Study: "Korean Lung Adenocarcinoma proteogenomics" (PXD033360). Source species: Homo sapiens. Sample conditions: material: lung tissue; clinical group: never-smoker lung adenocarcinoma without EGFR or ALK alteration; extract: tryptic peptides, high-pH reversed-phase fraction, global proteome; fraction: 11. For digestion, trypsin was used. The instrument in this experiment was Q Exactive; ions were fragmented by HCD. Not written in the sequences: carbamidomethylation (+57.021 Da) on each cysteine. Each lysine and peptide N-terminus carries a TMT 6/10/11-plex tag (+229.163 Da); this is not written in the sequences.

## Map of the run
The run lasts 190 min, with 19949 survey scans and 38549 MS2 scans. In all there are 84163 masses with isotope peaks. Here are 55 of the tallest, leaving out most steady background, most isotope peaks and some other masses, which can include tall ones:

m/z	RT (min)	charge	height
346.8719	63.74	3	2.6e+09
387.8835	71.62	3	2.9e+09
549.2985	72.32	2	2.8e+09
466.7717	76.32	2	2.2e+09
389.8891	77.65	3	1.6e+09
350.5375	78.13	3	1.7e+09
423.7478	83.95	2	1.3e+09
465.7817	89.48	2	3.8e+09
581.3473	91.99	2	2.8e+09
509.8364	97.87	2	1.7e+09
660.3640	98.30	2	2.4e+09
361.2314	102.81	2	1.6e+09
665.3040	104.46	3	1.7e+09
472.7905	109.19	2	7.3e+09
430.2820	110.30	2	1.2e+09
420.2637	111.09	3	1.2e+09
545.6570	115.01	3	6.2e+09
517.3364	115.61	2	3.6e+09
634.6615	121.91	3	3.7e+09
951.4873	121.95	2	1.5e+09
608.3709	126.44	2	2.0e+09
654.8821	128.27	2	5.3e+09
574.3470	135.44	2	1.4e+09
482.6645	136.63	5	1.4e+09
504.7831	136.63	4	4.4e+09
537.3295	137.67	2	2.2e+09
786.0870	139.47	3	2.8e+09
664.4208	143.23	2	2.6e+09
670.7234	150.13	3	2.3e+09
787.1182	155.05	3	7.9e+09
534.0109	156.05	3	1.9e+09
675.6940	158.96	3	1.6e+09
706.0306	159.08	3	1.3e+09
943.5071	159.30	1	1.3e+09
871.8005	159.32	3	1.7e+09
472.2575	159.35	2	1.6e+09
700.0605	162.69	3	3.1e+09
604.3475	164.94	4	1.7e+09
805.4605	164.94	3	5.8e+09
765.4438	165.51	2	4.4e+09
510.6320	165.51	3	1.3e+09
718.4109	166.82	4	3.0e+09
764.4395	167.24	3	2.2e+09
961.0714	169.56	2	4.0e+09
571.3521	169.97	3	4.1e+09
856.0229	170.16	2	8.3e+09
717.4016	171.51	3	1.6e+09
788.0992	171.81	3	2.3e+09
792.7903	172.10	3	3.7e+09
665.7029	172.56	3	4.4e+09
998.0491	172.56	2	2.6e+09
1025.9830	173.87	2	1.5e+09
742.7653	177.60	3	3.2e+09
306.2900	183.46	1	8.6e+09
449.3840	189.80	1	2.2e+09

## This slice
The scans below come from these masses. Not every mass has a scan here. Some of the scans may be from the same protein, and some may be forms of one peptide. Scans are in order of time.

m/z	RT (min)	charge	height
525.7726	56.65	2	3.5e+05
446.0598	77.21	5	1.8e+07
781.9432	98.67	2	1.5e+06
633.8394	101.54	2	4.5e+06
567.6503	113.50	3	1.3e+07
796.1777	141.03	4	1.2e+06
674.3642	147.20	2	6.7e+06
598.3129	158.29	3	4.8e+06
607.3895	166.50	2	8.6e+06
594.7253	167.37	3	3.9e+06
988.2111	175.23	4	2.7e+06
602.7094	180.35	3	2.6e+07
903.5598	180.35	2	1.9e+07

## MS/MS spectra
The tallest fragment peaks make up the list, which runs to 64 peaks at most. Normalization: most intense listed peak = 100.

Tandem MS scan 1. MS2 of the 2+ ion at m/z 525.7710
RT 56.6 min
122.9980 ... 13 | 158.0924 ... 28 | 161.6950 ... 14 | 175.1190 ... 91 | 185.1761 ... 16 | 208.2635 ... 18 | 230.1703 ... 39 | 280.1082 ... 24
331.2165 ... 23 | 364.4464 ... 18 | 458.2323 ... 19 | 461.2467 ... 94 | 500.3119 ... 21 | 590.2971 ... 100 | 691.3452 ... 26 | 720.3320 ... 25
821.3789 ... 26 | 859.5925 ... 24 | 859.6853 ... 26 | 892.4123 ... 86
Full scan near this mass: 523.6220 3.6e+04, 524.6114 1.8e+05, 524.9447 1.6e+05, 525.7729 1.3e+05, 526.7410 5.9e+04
Fragment assignments: y1 +R 175.1190 | y4 +TNA 461.2467 | y7 +SGD 720.3320 | b1 +T 331.2165 | b4 +SGD 590.2971 | b5 +T 691.3452 | y1-NH3 158.0924 | whole tag 230.1703
First choice: TSGDTNAR (0.60)
Protein: Nuclear pore complex protein Nup93 (NUP93, Q8N1F7), if the peptide is right

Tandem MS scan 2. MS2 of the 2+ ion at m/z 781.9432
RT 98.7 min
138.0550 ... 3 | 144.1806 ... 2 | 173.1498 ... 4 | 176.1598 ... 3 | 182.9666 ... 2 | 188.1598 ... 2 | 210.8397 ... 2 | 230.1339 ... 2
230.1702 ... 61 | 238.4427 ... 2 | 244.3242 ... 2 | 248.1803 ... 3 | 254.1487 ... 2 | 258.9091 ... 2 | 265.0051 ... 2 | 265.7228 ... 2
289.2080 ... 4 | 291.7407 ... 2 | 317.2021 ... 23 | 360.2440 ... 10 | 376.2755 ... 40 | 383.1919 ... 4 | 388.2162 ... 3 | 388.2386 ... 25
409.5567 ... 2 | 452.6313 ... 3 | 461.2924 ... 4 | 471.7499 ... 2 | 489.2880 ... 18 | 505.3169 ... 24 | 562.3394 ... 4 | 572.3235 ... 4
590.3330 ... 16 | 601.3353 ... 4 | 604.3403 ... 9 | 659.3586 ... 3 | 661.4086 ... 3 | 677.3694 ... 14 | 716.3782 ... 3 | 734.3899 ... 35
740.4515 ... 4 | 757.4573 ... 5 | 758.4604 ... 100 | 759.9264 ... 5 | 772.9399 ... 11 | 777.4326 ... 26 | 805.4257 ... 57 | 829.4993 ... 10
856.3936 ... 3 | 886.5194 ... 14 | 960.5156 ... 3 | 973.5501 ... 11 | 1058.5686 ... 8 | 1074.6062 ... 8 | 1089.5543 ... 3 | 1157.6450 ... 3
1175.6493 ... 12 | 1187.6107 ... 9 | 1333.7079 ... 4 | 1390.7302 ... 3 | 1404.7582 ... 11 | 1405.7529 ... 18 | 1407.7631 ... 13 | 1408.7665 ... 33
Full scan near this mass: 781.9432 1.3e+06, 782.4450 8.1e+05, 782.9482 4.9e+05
Fragment assignments: y1 +K 376.2755 | y2 +E 505.3169 | y4 +GV 661.4086 | y5 +P 758.4604 | y6 +A 829.4993 | y7 +G 886.5194 | y8 +S 973.5501 | y9 +T 1074.6062 | y10 +T 1175.6493 | b1 +S 317.2021 | b2 +A 388.2386 | b3 +T 489.2880 | b4 +T 590.3330 | b5 +S 677.3694 | b6 +G 734.3899 | b7 +A 805.4257 | b10 +PGV 1058.5686 | b11 +E 1187.6107 | y5-H2O 740.4515 | y10-H2O 1157.6450 | b4-H2O 572.3235 | b5-H2O 659.3586 | b6-H2O 716.3782 | a1 289.2080 | a2 360.2440 | a3 461.2924 | a4 562.3394 | a7 777.4326 | p-H2O 2+ 772.9399 | int(PGV) 254.1487 | int(PGVE) 383.1919 | whole tag 230.1702
First choice: SATTSGAPGVEK (0.99)
Protein: Ral GTPase-activating protein subunit alpha-2 (RALGAPA2, Q2PPJ7)

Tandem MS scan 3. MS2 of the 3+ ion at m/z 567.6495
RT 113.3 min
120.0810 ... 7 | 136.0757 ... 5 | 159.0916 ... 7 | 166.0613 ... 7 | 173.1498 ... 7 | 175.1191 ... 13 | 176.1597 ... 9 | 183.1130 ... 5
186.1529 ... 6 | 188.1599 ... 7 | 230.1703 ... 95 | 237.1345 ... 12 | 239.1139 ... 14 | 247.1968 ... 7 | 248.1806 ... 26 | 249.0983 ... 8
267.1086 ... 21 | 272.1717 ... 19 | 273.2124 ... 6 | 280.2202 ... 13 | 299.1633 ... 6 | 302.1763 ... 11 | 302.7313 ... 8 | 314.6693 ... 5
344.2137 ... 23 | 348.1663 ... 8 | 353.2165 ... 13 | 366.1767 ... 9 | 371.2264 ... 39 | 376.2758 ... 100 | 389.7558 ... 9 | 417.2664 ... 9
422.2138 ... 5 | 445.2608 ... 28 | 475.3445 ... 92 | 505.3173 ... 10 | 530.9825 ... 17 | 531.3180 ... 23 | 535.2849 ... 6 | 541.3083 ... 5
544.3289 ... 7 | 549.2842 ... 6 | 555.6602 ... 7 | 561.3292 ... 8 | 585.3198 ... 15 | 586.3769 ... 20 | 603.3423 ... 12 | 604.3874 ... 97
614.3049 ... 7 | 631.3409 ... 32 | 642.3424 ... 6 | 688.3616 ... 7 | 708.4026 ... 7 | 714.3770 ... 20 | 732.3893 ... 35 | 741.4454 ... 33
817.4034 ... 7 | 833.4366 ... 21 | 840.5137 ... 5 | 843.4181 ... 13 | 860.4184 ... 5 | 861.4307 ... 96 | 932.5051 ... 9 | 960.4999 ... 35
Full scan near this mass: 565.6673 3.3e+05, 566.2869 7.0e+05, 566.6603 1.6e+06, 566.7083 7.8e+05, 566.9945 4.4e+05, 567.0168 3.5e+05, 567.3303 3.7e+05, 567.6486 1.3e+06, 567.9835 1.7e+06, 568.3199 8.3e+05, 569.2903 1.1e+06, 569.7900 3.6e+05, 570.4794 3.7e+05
Fragment assignments: y1 +K 376.2758 | y2 +V 475.3445 | y3 +E 604.3874 | y4 +H 741.4454 | y4 2+ 371.2264 | y5 +V 840.5137 | b1 +N 344.2137 | b2 +T 445.2608 | b3 +W 631.3409 | b4 +T 732.3893 | b5 +E 861.4307 | b6 +V 960.4999 | b7 2+ +H 549.2842 | y3-H2O 586.3769 | b4-H2O 714.3770 | b5-H2O 843.4181 | a2 417.2664 | a3 603.3423 | a5 833.4366 | a6 932.5051 | int(VH) 237.1345 | int(HE-CO) 239.1139 | int(HE-H2O) 249.0983 | int(HE) 267.1086 | int(EVH-H2O) 348.1663 | int(EVH) 366.1767 | imm. W 159.0916 | whole tag 230.1703
First choice: NTWTEVHEVK (0.99)
Protein: L-amino-acid oxidase (IL4I1, Q96RQ9)

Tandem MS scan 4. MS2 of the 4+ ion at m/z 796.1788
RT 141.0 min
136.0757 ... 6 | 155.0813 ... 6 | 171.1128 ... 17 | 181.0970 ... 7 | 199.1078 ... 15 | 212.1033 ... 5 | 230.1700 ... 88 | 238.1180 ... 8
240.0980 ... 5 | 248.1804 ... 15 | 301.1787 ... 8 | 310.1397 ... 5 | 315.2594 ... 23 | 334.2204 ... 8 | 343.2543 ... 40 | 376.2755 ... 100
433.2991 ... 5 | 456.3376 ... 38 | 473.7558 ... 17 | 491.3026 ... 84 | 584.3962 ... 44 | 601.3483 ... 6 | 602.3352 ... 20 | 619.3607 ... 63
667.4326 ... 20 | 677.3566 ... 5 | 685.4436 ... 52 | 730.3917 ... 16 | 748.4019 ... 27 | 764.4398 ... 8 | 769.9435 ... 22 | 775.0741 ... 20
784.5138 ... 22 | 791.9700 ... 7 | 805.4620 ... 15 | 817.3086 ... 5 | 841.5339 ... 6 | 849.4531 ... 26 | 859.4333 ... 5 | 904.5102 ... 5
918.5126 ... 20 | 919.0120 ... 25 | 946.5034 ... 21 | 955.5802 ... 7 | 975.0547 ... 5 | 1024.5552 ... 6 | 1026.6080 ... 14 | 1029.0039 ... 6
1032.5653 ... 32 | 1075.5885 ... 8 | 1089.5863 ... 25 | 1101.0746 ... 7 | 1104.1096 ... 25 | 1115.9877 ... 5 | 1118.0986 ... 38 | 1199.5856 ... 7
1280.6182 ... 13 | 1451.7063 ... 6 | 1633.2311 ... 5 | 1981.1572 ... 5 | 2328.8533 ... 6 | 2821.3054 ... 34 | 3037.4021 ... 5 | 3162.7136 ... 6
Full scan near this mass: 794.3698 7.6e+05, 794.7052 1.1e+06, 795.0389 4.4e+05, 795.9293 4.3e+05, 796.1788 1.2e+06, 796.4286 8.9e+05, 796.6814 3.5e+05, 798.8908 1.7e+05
Fragment assignments: y1 +K 376.2755 | y2 +D 491.3026 | y3 +Q 619.3607 | y4 +E 748.4019 | y5 +T 849.4531 | y6 +P 946.5034 | y6 2+ 473.7558 | b1 +I 343.2543 | b2 +I 456.3376 | b3 +Q 584.3962 | b4 +T 685.4436 | b5 +V 784.5138 | b6 +G 841.5339 | b8 +GG 955.5802 | b9 +A 1026.6080 | b13 2+ 769.9435 | b14 2+ +A 805.4620 | b16 2+ +PE 918.5126 | b17 2+ +L 975.0547 | b18 2+ +D 1032.5653 | b20 2+ +GG 1089.5863 | b21 2+ +G 1118.0986 | y3-H2O 601.3483 | y3-NH3 602.3352 | y3-H2O 2+ 301.1787 | y4-H2O 730.3917 | b4-H2O 667.4326 | a1 315.2594 | int(GP) 155.0813 | int(AV) 171.1128 | int(PT-H2O) 181.0970 | int(PT) 199.1078 | int(GGP) 212.1033 | whole tag 230.1700 | b16 2+ iso1 919.0120
First choice: IIQTVGGGAVQERAPELDGGGPTEQDK at M+1 (0.99)
Protein: Ral GTPase-activating protein subunit alpha-2 (RALGAPA2, Q2PPJ7)

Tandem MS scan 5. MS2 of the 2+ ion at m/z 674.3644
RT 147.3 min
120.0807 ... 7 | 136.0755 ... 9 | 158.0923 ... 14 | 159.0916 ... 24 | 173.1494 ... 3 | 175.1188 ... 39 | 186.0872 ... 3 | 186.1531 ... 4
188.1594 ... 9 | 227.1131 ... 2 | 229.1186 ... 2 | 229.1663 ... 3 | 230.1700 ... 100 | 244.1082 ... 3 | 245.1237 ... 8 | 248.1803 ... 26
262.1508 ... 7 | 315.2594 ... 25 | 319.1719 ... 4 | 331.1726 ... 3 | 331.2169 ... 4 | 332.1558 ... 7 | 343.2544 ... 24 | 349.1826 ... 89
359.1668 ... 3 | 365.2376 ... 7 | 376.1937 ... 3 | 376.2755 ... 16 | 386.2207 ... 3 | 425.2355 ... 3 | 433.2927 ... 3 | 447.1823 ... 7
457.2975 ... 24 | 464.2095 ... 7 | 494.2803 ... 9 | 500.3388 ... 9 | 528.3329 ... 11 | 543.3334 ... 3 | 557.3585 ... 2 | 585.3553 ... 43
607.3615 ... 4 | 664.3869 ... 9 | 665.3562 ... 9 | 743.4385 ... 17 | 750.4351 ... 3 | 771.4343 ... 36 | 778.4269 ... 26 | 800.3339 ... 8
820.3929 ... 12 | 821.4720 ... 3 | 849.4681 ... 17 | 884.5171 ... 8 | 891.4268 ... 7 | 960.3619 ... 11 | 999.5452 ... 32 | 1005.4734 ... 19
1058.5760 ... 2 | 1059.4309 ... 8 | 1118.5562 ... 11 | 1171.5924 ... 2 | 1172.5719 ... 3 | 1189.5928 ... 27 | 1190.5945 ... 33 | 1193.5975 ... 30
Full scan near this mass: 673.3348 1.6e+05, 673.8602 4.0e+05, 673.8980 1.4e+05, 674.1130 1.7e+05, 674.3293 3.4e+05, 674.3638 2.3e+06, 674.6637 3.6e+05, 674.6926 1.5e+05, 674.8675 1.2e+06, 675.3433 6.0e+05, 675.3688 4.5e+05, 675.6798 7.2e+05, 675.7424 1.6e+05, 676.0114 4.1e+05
Fragment assignments: y1 +R 175.1188 | y2 +S 262.1508 | y3 +S 349.1826 | y4 +D 464.2095 | y7 +GWL 820.3929 | y8 +A 891.4268 | y9 +N 1005.4734 | b1 +L 343.2544 | b2 +N 457.2975 | b3 +A 528.3329 | b4 +G 585.3553 | b5 +W 771.4343 | b6 +L 884.5171 | b7 +D 999.5452 | y1-NH3 158.0923 | y2-NH3 245.1237 | y3-H2O 331.1726 | y3-NH3 332.1558 | y4-NH3 447.1823 | a1 315.2594 | a3 500.3388 | a4 557.3585 | a5 743.4385 | p-H2O 2+ 665.3562 | int(NA) 186.0872 | int(LD) 229.1186 | int(GW) 244.1082 | imm. W 159.0916 | whole tag 230.1700
First choice: LNAGWLDSSR (0.99)
Protein: Fermitin family homolog 1 (FERMT1, Q9BQL6)

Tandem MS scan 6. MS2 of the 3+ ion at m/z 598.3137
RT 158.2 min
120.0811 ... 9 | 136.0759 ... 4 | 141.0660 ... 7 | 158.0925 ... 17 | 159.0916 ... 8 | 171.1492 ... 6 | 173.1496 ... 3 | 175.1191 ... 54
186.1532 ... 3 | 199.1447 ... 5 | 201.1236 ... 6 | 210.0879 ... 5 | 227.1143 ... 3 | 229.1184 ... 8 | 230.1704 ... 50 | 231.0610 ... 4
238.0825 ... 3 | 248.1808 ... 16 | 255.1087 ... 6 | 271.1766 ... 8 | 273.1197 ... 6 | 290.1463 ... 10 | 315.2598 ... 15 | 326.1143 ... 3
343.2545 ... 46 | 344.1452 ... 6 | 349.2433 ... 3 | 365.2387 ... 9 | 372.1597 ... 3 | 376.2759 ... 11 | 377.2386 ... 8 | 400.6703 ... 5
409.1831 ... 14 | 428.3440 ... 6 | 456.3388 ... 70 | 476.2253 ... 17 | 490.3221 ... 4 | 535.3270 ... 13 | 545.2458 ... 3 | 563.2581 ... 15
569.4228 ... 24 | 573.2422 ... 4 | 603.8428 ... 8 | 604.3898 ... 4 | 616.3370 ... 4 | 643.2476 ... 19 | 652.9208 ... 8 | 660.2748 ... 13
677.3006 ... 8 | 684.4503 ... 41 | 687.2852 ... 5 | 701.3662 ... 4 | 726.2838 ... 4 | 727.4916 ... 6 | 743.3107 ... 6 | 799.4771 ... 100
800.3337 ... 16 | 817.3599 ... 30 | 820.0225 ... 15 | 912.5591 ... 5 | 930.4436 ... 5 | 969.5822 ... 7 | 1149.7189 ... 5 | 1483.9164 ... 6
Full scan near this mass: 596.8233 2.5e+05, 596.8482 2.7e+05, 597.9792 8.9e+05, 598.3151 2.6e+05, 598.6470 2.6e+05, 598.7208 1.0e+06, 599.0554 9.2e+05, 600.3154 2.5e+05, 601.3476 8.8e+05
Fragment assignments: y1 +R 175.1191 | y2 +D 290.1463 | y3 +W 476.2253 | y4 +S 563.2581 | y5 +N 677.3006 | b1 +L 343.2545 | b2 +L 456.3388 | b3 +L 569.4228 | b4 +D 684.4503 | b5 +D 799.4771 | b6 +L 912.5591 | b7 +G 969.5822 | y1-NH3 158.0925 | y2-NH3 273.1197 | y4-H2O 545.2458 | y5-NH3 660.2748 | y7-CH4SO 817.3599 | y8-CH4SO 930.4436 | a1 315.2598 | a2 428.3440 | int(LD-CO) 201.1236 | int(LD) 229.1184 | int(DD) 231.0610 | int(LDD) 344.1452 | imm. W 159.0916 | whole tag 230.1704
First choice: LLLDDLGM[Oxidation]NSWDR (0.90)
Protein: Ral GTPase-activating protein subunit alpha-2 (RALGAPA2, Q2PPJ7)

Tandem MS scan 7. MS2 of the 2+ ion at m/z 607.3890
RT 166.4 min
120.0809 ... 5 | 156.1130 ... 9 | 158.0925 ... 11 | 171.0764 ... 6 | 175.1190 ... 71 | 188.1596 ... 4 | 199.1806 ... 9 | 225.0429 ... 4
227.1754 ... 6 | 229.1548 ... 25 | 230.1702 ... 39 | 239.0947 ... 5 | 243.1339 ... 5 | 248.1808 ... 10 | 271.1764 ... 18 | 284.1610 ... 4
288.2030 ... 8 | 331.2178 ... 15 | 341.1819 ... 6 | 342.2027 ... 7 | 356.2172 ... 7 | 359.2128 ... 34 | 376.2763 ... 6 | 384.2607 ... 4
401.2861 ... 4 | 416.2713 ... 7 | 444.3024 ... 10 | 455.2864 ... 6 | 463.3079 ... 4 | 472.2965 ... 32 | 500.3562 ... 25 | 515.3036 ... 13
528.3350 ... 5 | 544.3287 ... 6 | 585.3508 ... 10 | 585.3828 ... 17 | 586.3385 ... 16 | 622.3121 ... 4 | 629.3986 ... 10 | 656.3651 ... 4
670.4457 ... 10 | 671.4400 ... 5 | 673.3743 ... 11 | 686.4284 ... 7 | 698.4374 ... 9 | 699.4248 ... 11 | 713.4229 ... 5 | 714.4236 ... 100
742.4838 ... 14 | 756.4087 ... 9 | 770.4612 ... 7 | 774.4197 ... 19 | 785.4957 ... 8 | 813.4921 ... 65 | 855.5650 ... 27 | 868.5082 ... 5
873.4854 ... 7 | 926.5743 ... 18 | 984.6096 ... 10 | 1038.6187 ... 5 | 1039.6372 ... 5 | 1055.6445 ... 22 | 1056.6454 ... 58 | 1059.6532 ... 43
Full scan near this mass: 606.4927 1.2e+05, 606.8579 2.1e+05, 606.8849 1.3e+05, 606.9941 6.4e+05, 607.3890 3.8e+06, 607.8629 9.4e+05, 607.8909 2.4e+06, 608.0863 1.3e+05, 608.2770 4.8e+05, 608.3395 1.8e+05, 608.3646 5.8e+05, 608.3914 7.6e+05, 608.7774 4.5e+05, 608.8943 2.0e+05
Fragment assignments: y1 +R 175.1190 | y2 +L 288.2030 | y3 +I 401.2861 | y4 +V 500.3562 | y5 +E 629.3986 | y6 +I 742.4838 | y7 +I 855.5650 | b1 +E 359.2128 | b2 +I 472.2965 | b3 +I 585.3828 | b4 +E 714.4236 | b5 +V 813.4921 | b6 +I 926.5743 | y1-NH3 158.0925 | y2-NH3 271.1764 | y3-NH3 384.2607 | a1 331.2178 | a2 444.3024 | a4 686.4284 | a5 785.4957 | int(II-CO) 199.1806 | int(II) 227.1754 | int(IE) 243.1339 | int(IEV) 342.2027 | int(IIE) 356.2172 | int(IIEV) 455.2864 | whole tag 230.1702
First choice: EIIEVILR (0.99)
Protein: Ral GTPase-activating protein subunit alpha-2 (RALGAPA2, Q2PPJ7)
Apparently also in the isolation window: AVDALAALQDFYHR, 3+, precursor 607.00. Ions: b3 515.3036 | b4 586.3385 | y4 622.3121 | b5 699.4248 | b6 770.4612

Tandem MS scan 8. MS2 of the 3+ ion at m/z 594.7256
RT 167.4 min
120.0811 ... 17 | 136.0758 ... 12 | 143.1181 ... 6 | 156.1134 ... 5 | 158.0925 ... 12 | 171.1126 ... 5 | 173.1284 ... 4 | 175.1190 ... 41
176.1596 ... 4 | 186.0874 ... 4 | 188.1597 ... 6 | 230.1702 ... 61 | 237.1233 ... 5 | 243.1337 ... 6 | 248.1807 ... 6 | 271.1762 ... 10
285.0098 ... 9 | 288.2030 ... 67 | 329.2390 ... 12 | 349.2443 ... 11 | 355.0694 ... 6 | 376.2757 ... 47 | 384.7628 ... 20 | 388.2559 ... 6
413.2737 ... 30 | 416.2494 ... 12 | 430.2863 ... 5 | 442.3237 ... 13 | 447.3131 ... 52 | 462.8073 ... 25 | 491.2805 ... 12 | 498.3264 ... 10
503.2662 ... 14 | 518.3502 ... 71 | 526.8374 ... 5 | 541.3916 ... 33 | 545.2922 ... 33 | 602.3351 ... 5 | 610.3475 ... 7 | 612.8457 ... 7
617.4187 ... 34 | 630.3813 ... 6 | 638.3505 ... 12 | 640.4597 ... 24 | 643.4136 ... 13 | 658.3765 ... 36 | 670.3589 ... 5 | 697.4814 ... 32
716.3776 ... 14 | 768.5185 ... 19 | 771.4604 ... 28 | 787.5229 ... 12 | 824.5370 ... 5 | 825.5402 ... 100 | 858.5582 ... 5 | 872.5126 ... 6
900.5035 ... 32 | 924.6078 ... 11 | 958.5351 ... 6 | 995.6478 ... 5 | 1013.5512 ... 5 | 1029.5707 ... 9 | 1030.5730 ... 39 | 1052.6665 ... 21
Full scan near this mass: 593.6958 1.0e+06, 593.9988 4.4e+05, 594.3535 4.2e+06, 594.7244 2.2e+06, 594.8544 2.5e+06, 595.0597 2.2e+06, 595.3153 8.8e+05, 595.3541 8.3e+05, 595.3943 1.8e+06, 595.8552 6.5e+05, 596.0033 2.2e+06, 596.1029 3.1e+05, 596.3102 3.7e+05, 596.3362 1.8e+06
Fragment assignments: y1 +K 376.2757 | y2 +A 447.3131 | y3 +A 518.3502 | y4 +V 617.4187 | y6 +GL 787.5229 | y7 +A 858.5582 | b1 +V 329.2390 | b2 +I 442.3237 | b3 +V 541.3916 | b4 +V 640.4597 | b5 +G 697.4814 | b6 +A 768.5185 | b7 +G 825.5402 | b8 +V 924.6078 | b9 +A 995.6478 | b10 +G 1052.6665 | y2-NH3 430.2863 | int(VA-CO) 143.1181 | int(VA) 171.1126 | int(GAG) 186.0874 | whole tag 230.1702
First choice: VIVVGAGVAGLVAAK (0.99)
Protein: L-amino-acid oxidase (IL4I1, Q96RQ9)

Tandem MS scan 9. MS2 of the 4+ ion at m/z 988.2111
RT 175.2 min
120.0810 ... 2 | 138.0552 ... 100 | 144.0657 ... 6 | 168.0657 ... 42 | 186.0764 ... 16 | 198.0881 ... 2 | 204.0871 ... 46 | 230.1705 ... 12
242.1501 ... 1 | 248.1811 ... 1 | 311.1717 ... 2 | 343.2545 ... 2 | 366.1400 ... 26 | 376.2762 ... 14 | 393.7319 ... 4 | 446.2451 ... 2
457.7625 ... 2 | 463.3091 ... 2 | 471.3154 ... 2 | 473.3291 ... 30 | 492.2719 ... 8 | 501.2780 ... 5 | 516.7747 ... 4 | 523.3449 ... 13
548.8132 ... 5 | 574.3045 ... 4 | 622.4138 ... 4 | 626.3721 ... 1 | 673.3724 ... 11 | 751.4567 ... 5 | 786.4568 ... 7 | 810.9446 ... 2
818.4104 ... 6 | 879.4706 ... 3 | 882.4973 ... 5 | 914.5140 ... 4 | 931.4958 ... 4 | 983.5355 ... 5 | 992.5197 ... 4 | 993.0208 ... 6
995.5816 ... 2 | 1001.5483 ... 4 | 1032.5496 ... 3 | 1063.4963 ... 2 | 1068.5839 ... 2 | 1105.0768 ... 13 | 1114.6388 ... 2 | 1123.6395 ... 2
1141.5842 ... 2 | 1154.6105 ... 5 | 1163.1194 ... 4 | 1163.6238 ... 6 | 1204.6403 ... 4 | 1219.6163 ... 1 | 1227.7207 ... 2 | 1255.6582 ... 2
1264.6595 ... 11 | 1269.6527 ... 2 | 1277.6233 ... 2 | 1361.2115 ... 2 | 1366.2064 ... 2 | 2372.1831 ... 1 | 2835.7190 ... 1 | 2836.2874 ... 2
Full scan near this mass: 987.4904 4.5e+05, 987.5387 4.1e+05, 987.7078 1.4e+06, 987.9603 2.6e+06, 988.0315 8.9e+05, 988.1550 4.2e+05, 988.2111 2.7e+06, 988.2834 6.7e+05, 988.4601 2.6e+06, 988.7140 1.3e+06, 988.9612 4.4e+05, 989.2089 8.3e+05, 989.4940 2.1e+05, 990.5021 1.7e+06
Fragment assignments: y1 +K 376.2762 | y2 +F 523.3449 | y3 +V 622.4138 | y4 +E 751.4567 | y5 +M 882.4973 | y6 +L 995.5816 | y7 +Q 1123.6395 | b1 +L 343.2545 | b3 +GA 471.3154 | HexNAc fragment 138.0552 | HexNAc fragment 144.0657 | HexNAc-2H2O 168.0657 | HexNAc-H2O 186.0764 | HexNAc 204.0871 | HexHexNAc 366.1400 | Y0 2+ 1163.1194 | Y1 2+ 1264.6595 | Y2 2+ 1366.2064 | int(LQ) 242.1501 | imm. F 120.0810 | whole tag 230.1705 | Y0 2+ iso1 1163.6238
First choice: LGACN[Glycan:HexNAc4Hex5]DTLQQLMEVFK at M+2 (0.90)
Protein: Antithrombin-III (SERPINC1, P01008)

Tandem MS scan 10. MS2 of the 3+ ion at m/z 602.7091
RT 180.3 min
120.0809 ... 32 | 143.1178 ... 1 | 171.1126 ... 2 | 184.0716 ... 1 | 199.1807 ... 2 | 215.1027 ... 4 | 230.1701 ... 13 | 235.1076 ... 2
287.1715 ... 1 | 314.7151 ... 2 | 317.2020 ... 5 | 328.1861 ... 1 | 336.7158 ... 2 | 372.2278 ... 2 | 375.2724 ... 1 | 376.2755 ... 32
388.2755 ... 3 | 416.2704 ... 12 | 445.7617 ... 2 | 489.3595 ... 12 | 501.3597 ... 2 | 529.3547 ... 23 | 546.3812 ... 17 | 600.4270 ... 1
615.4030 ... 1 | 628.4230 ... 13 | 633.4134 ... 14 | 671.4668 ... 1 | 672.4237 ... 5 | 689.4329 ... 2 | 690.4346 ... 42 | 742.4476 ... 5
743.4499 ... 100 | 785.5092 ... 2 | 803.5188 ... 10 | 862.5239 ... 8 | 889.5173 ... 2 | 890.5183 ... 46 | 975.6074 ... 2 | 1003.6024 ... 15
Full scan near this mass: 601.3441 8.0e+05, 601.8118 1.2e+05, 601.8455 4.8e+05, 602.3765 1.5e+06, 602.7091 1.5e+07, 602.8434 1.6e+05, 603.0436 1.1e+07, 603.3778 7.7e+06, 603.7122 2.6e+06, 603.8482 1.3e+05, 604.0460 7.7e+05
Fragment assignments: y1 +K 376.2755 | y2 +L 489.3595 | y3 +G 546.3812 | y4 +S 633.4134 | y5 +G 690.4346 | y6 +I 803.5188 | b1 +S 317.2020 | b2 +V 416.2704 | b3 +L 529.3547 | b4 +V 628.4230 | b5 +D 743.4499 | b6 +F 890.5183 | b7 +L 1003.6024 | y4-H2O 615.4030 | y5-H2O 672.4237 | y5-H2O 2+ 336.7158 | y6-H2O 785.5092 | a2 388.2755 | a3 501.3597 | a4 600.4270 | a6 862.5239 | a7 975.6074 | int(IG-CO) 143.1178 | int(IG) 171.1126 | int(VD) 215.1027 | int(LVD) 328.1861 | imm. F 120.0809 | whole tag 230.1701
First choice: SVLVDFLIGSGLK (0.99)
Protein: Inositol-3-phosphate synthase 1 (ISYNA1, Q9NPH2)

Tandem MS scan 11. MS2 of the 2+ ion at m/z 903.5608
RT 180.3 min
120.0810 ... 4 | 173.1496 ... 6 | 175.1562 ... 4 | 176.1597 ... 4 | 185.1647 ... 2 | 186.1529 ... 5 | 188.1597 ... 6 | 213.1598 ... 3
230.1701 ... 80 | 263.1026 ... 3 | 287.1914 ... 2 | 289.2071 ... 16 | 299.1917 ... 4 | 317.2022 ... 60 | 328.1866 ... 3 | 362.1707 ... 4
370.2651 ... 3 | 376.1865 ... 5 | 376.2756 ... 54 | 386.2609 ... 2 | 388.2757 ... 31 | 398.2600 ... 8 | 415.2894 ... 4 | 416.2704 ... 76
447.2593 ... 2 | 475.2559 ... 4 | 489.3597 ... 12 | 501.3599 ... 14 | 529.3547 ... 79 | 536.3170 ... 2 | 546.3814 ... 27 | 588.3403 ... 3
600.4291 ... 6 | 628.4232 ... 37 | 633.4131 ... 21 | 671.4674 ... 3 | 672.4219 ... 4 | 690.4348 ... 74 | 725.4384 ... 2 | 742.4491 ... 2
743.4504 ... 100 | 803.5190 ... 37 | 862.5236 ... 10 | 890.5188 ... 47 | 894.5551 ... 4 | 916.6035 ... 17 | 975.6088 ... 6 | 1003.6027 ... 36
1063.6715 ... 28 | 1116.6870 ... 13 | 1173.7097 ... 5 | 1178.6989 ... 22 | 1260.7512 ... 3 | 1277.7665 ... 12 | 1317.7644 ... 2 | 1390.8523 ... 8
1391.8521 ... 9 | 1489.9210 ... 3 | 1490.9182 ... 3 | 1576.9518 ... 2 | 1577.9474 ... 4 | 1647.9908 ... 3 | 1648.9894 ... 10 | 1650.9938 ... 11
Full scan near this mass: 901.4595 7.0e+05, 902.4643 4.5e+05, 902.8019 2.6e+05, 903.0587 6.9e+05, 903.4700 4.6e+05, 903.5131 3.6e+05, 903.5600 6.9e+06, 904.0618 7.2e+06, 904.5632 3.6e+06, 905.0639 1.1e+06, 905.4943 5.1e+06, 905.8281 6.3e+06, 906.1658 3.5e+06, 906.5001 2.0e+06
Same neutral mass as scan 10, in a different charge state and at about the same time. Recurring here: that scan's b6, b7, y1, y2, y3, y4, y5 and y6.
Fragment assignments: y1 +K 376.2756 | y2 +L 489.3597 | y3 +G 546.3814 | y4 +S 633.4131 | y5 +G 690.4348 | y6 +I 803.5190 | y7 +L 916.6035 | y8 +F 1063.6715 | y9 +D 1178.6989 | y10 +V 1277.7665 | y11 +L 1390.8523 | y12 +V 1489.9210 | b1 +S 317.2022 | b2 +V 416.2704 | b3 +L 529.3547 | b4 +V 628.4232 | b5 +D 743.4504 | b6 +F 890.5188 | b7 +L 1003.6027 | b8 +I 1116.6870 | b9 +G 1173.7097 | b10 +S 1260.7512 | b11 +G 1317.7644 | y5-H2O 672.4219 | b2-H2O 398.2600 | b5-H2O 725.4384 | a1 289.2071 | a2 388.2757 | a3 501.3599 | a4 600.4291 | a6 862.5236 | a7 975.6088 | p-H2O 2+ 894.5551 | int(VL-CO) 185.1647 | int(VL) 213.1598 | int(DF) 263.1026 | int(LVD) 328.1866 | int(VDF) 362.1707 | int(DFL) 376.1865 | int(LVDF) 475.2559 | imm. F 120.0810 | whole tag 230.1701 | y11 iso1 1391.8521 | y12 iso1 1490.9182
First choice: SVLVDFLIGSGLK (0.99)
Protein: Inositol-3-phosphate synthase 1 (ISYNA1, Q9NPH2)

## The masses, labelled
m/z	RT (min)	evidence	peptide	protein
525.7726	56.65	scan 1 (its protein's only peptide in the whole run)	TSGDTNAR (uncertain)	NUP93, if the peptide is right (rests on one peptide)
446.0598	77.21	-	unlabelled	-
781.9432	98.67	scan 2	SATTSGAPGVEK	RALGAPA2
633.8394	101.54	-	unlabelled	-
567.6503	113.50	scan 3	NTWTEVHEVK	IL4I1
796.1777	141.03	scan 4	IIQTVGGGAVQERAPELDGGGPTEQDK at M+1	RALGAPA2
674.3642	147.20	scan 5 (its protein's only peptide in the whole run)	LNAGWLDSSR	FERMT1 (rests on one peptide)
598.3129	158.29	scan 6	LLLDDLGM[Oxidation]NSWDR	RALGAPA2
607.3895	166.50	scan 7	EIIEVILR	RALGAPA2
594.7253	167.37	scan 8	VIVVGAGVAGLVAAK	IL4I1
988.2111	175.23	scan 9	LGACN[Glycan:HexNAc4Hex5]DTLQQLMEVFK at M+2	SERPINC1
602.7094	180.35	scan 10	SVLVDFLIGSGLK	ISYNA1
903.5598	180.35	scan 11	SVLVDFLIGSGLK	ISYNA1

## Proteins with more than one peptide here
- Scans 2, 4, 6 and 7: 4 peptides of Ral GTPase-activating protein subunit alpha-2 (RALGAPA2, Q2PPJ7). These scans cover residues 333-359, 713-724, 1559-1566 and 1606-1618 of its 1873 residues.
- Scans 3 and 8: 2 peptides of L-amino-acid oxidase (IL4I1, Q96RQ9). These scans cover residues 62-76 and 144-153 of its 567 residues.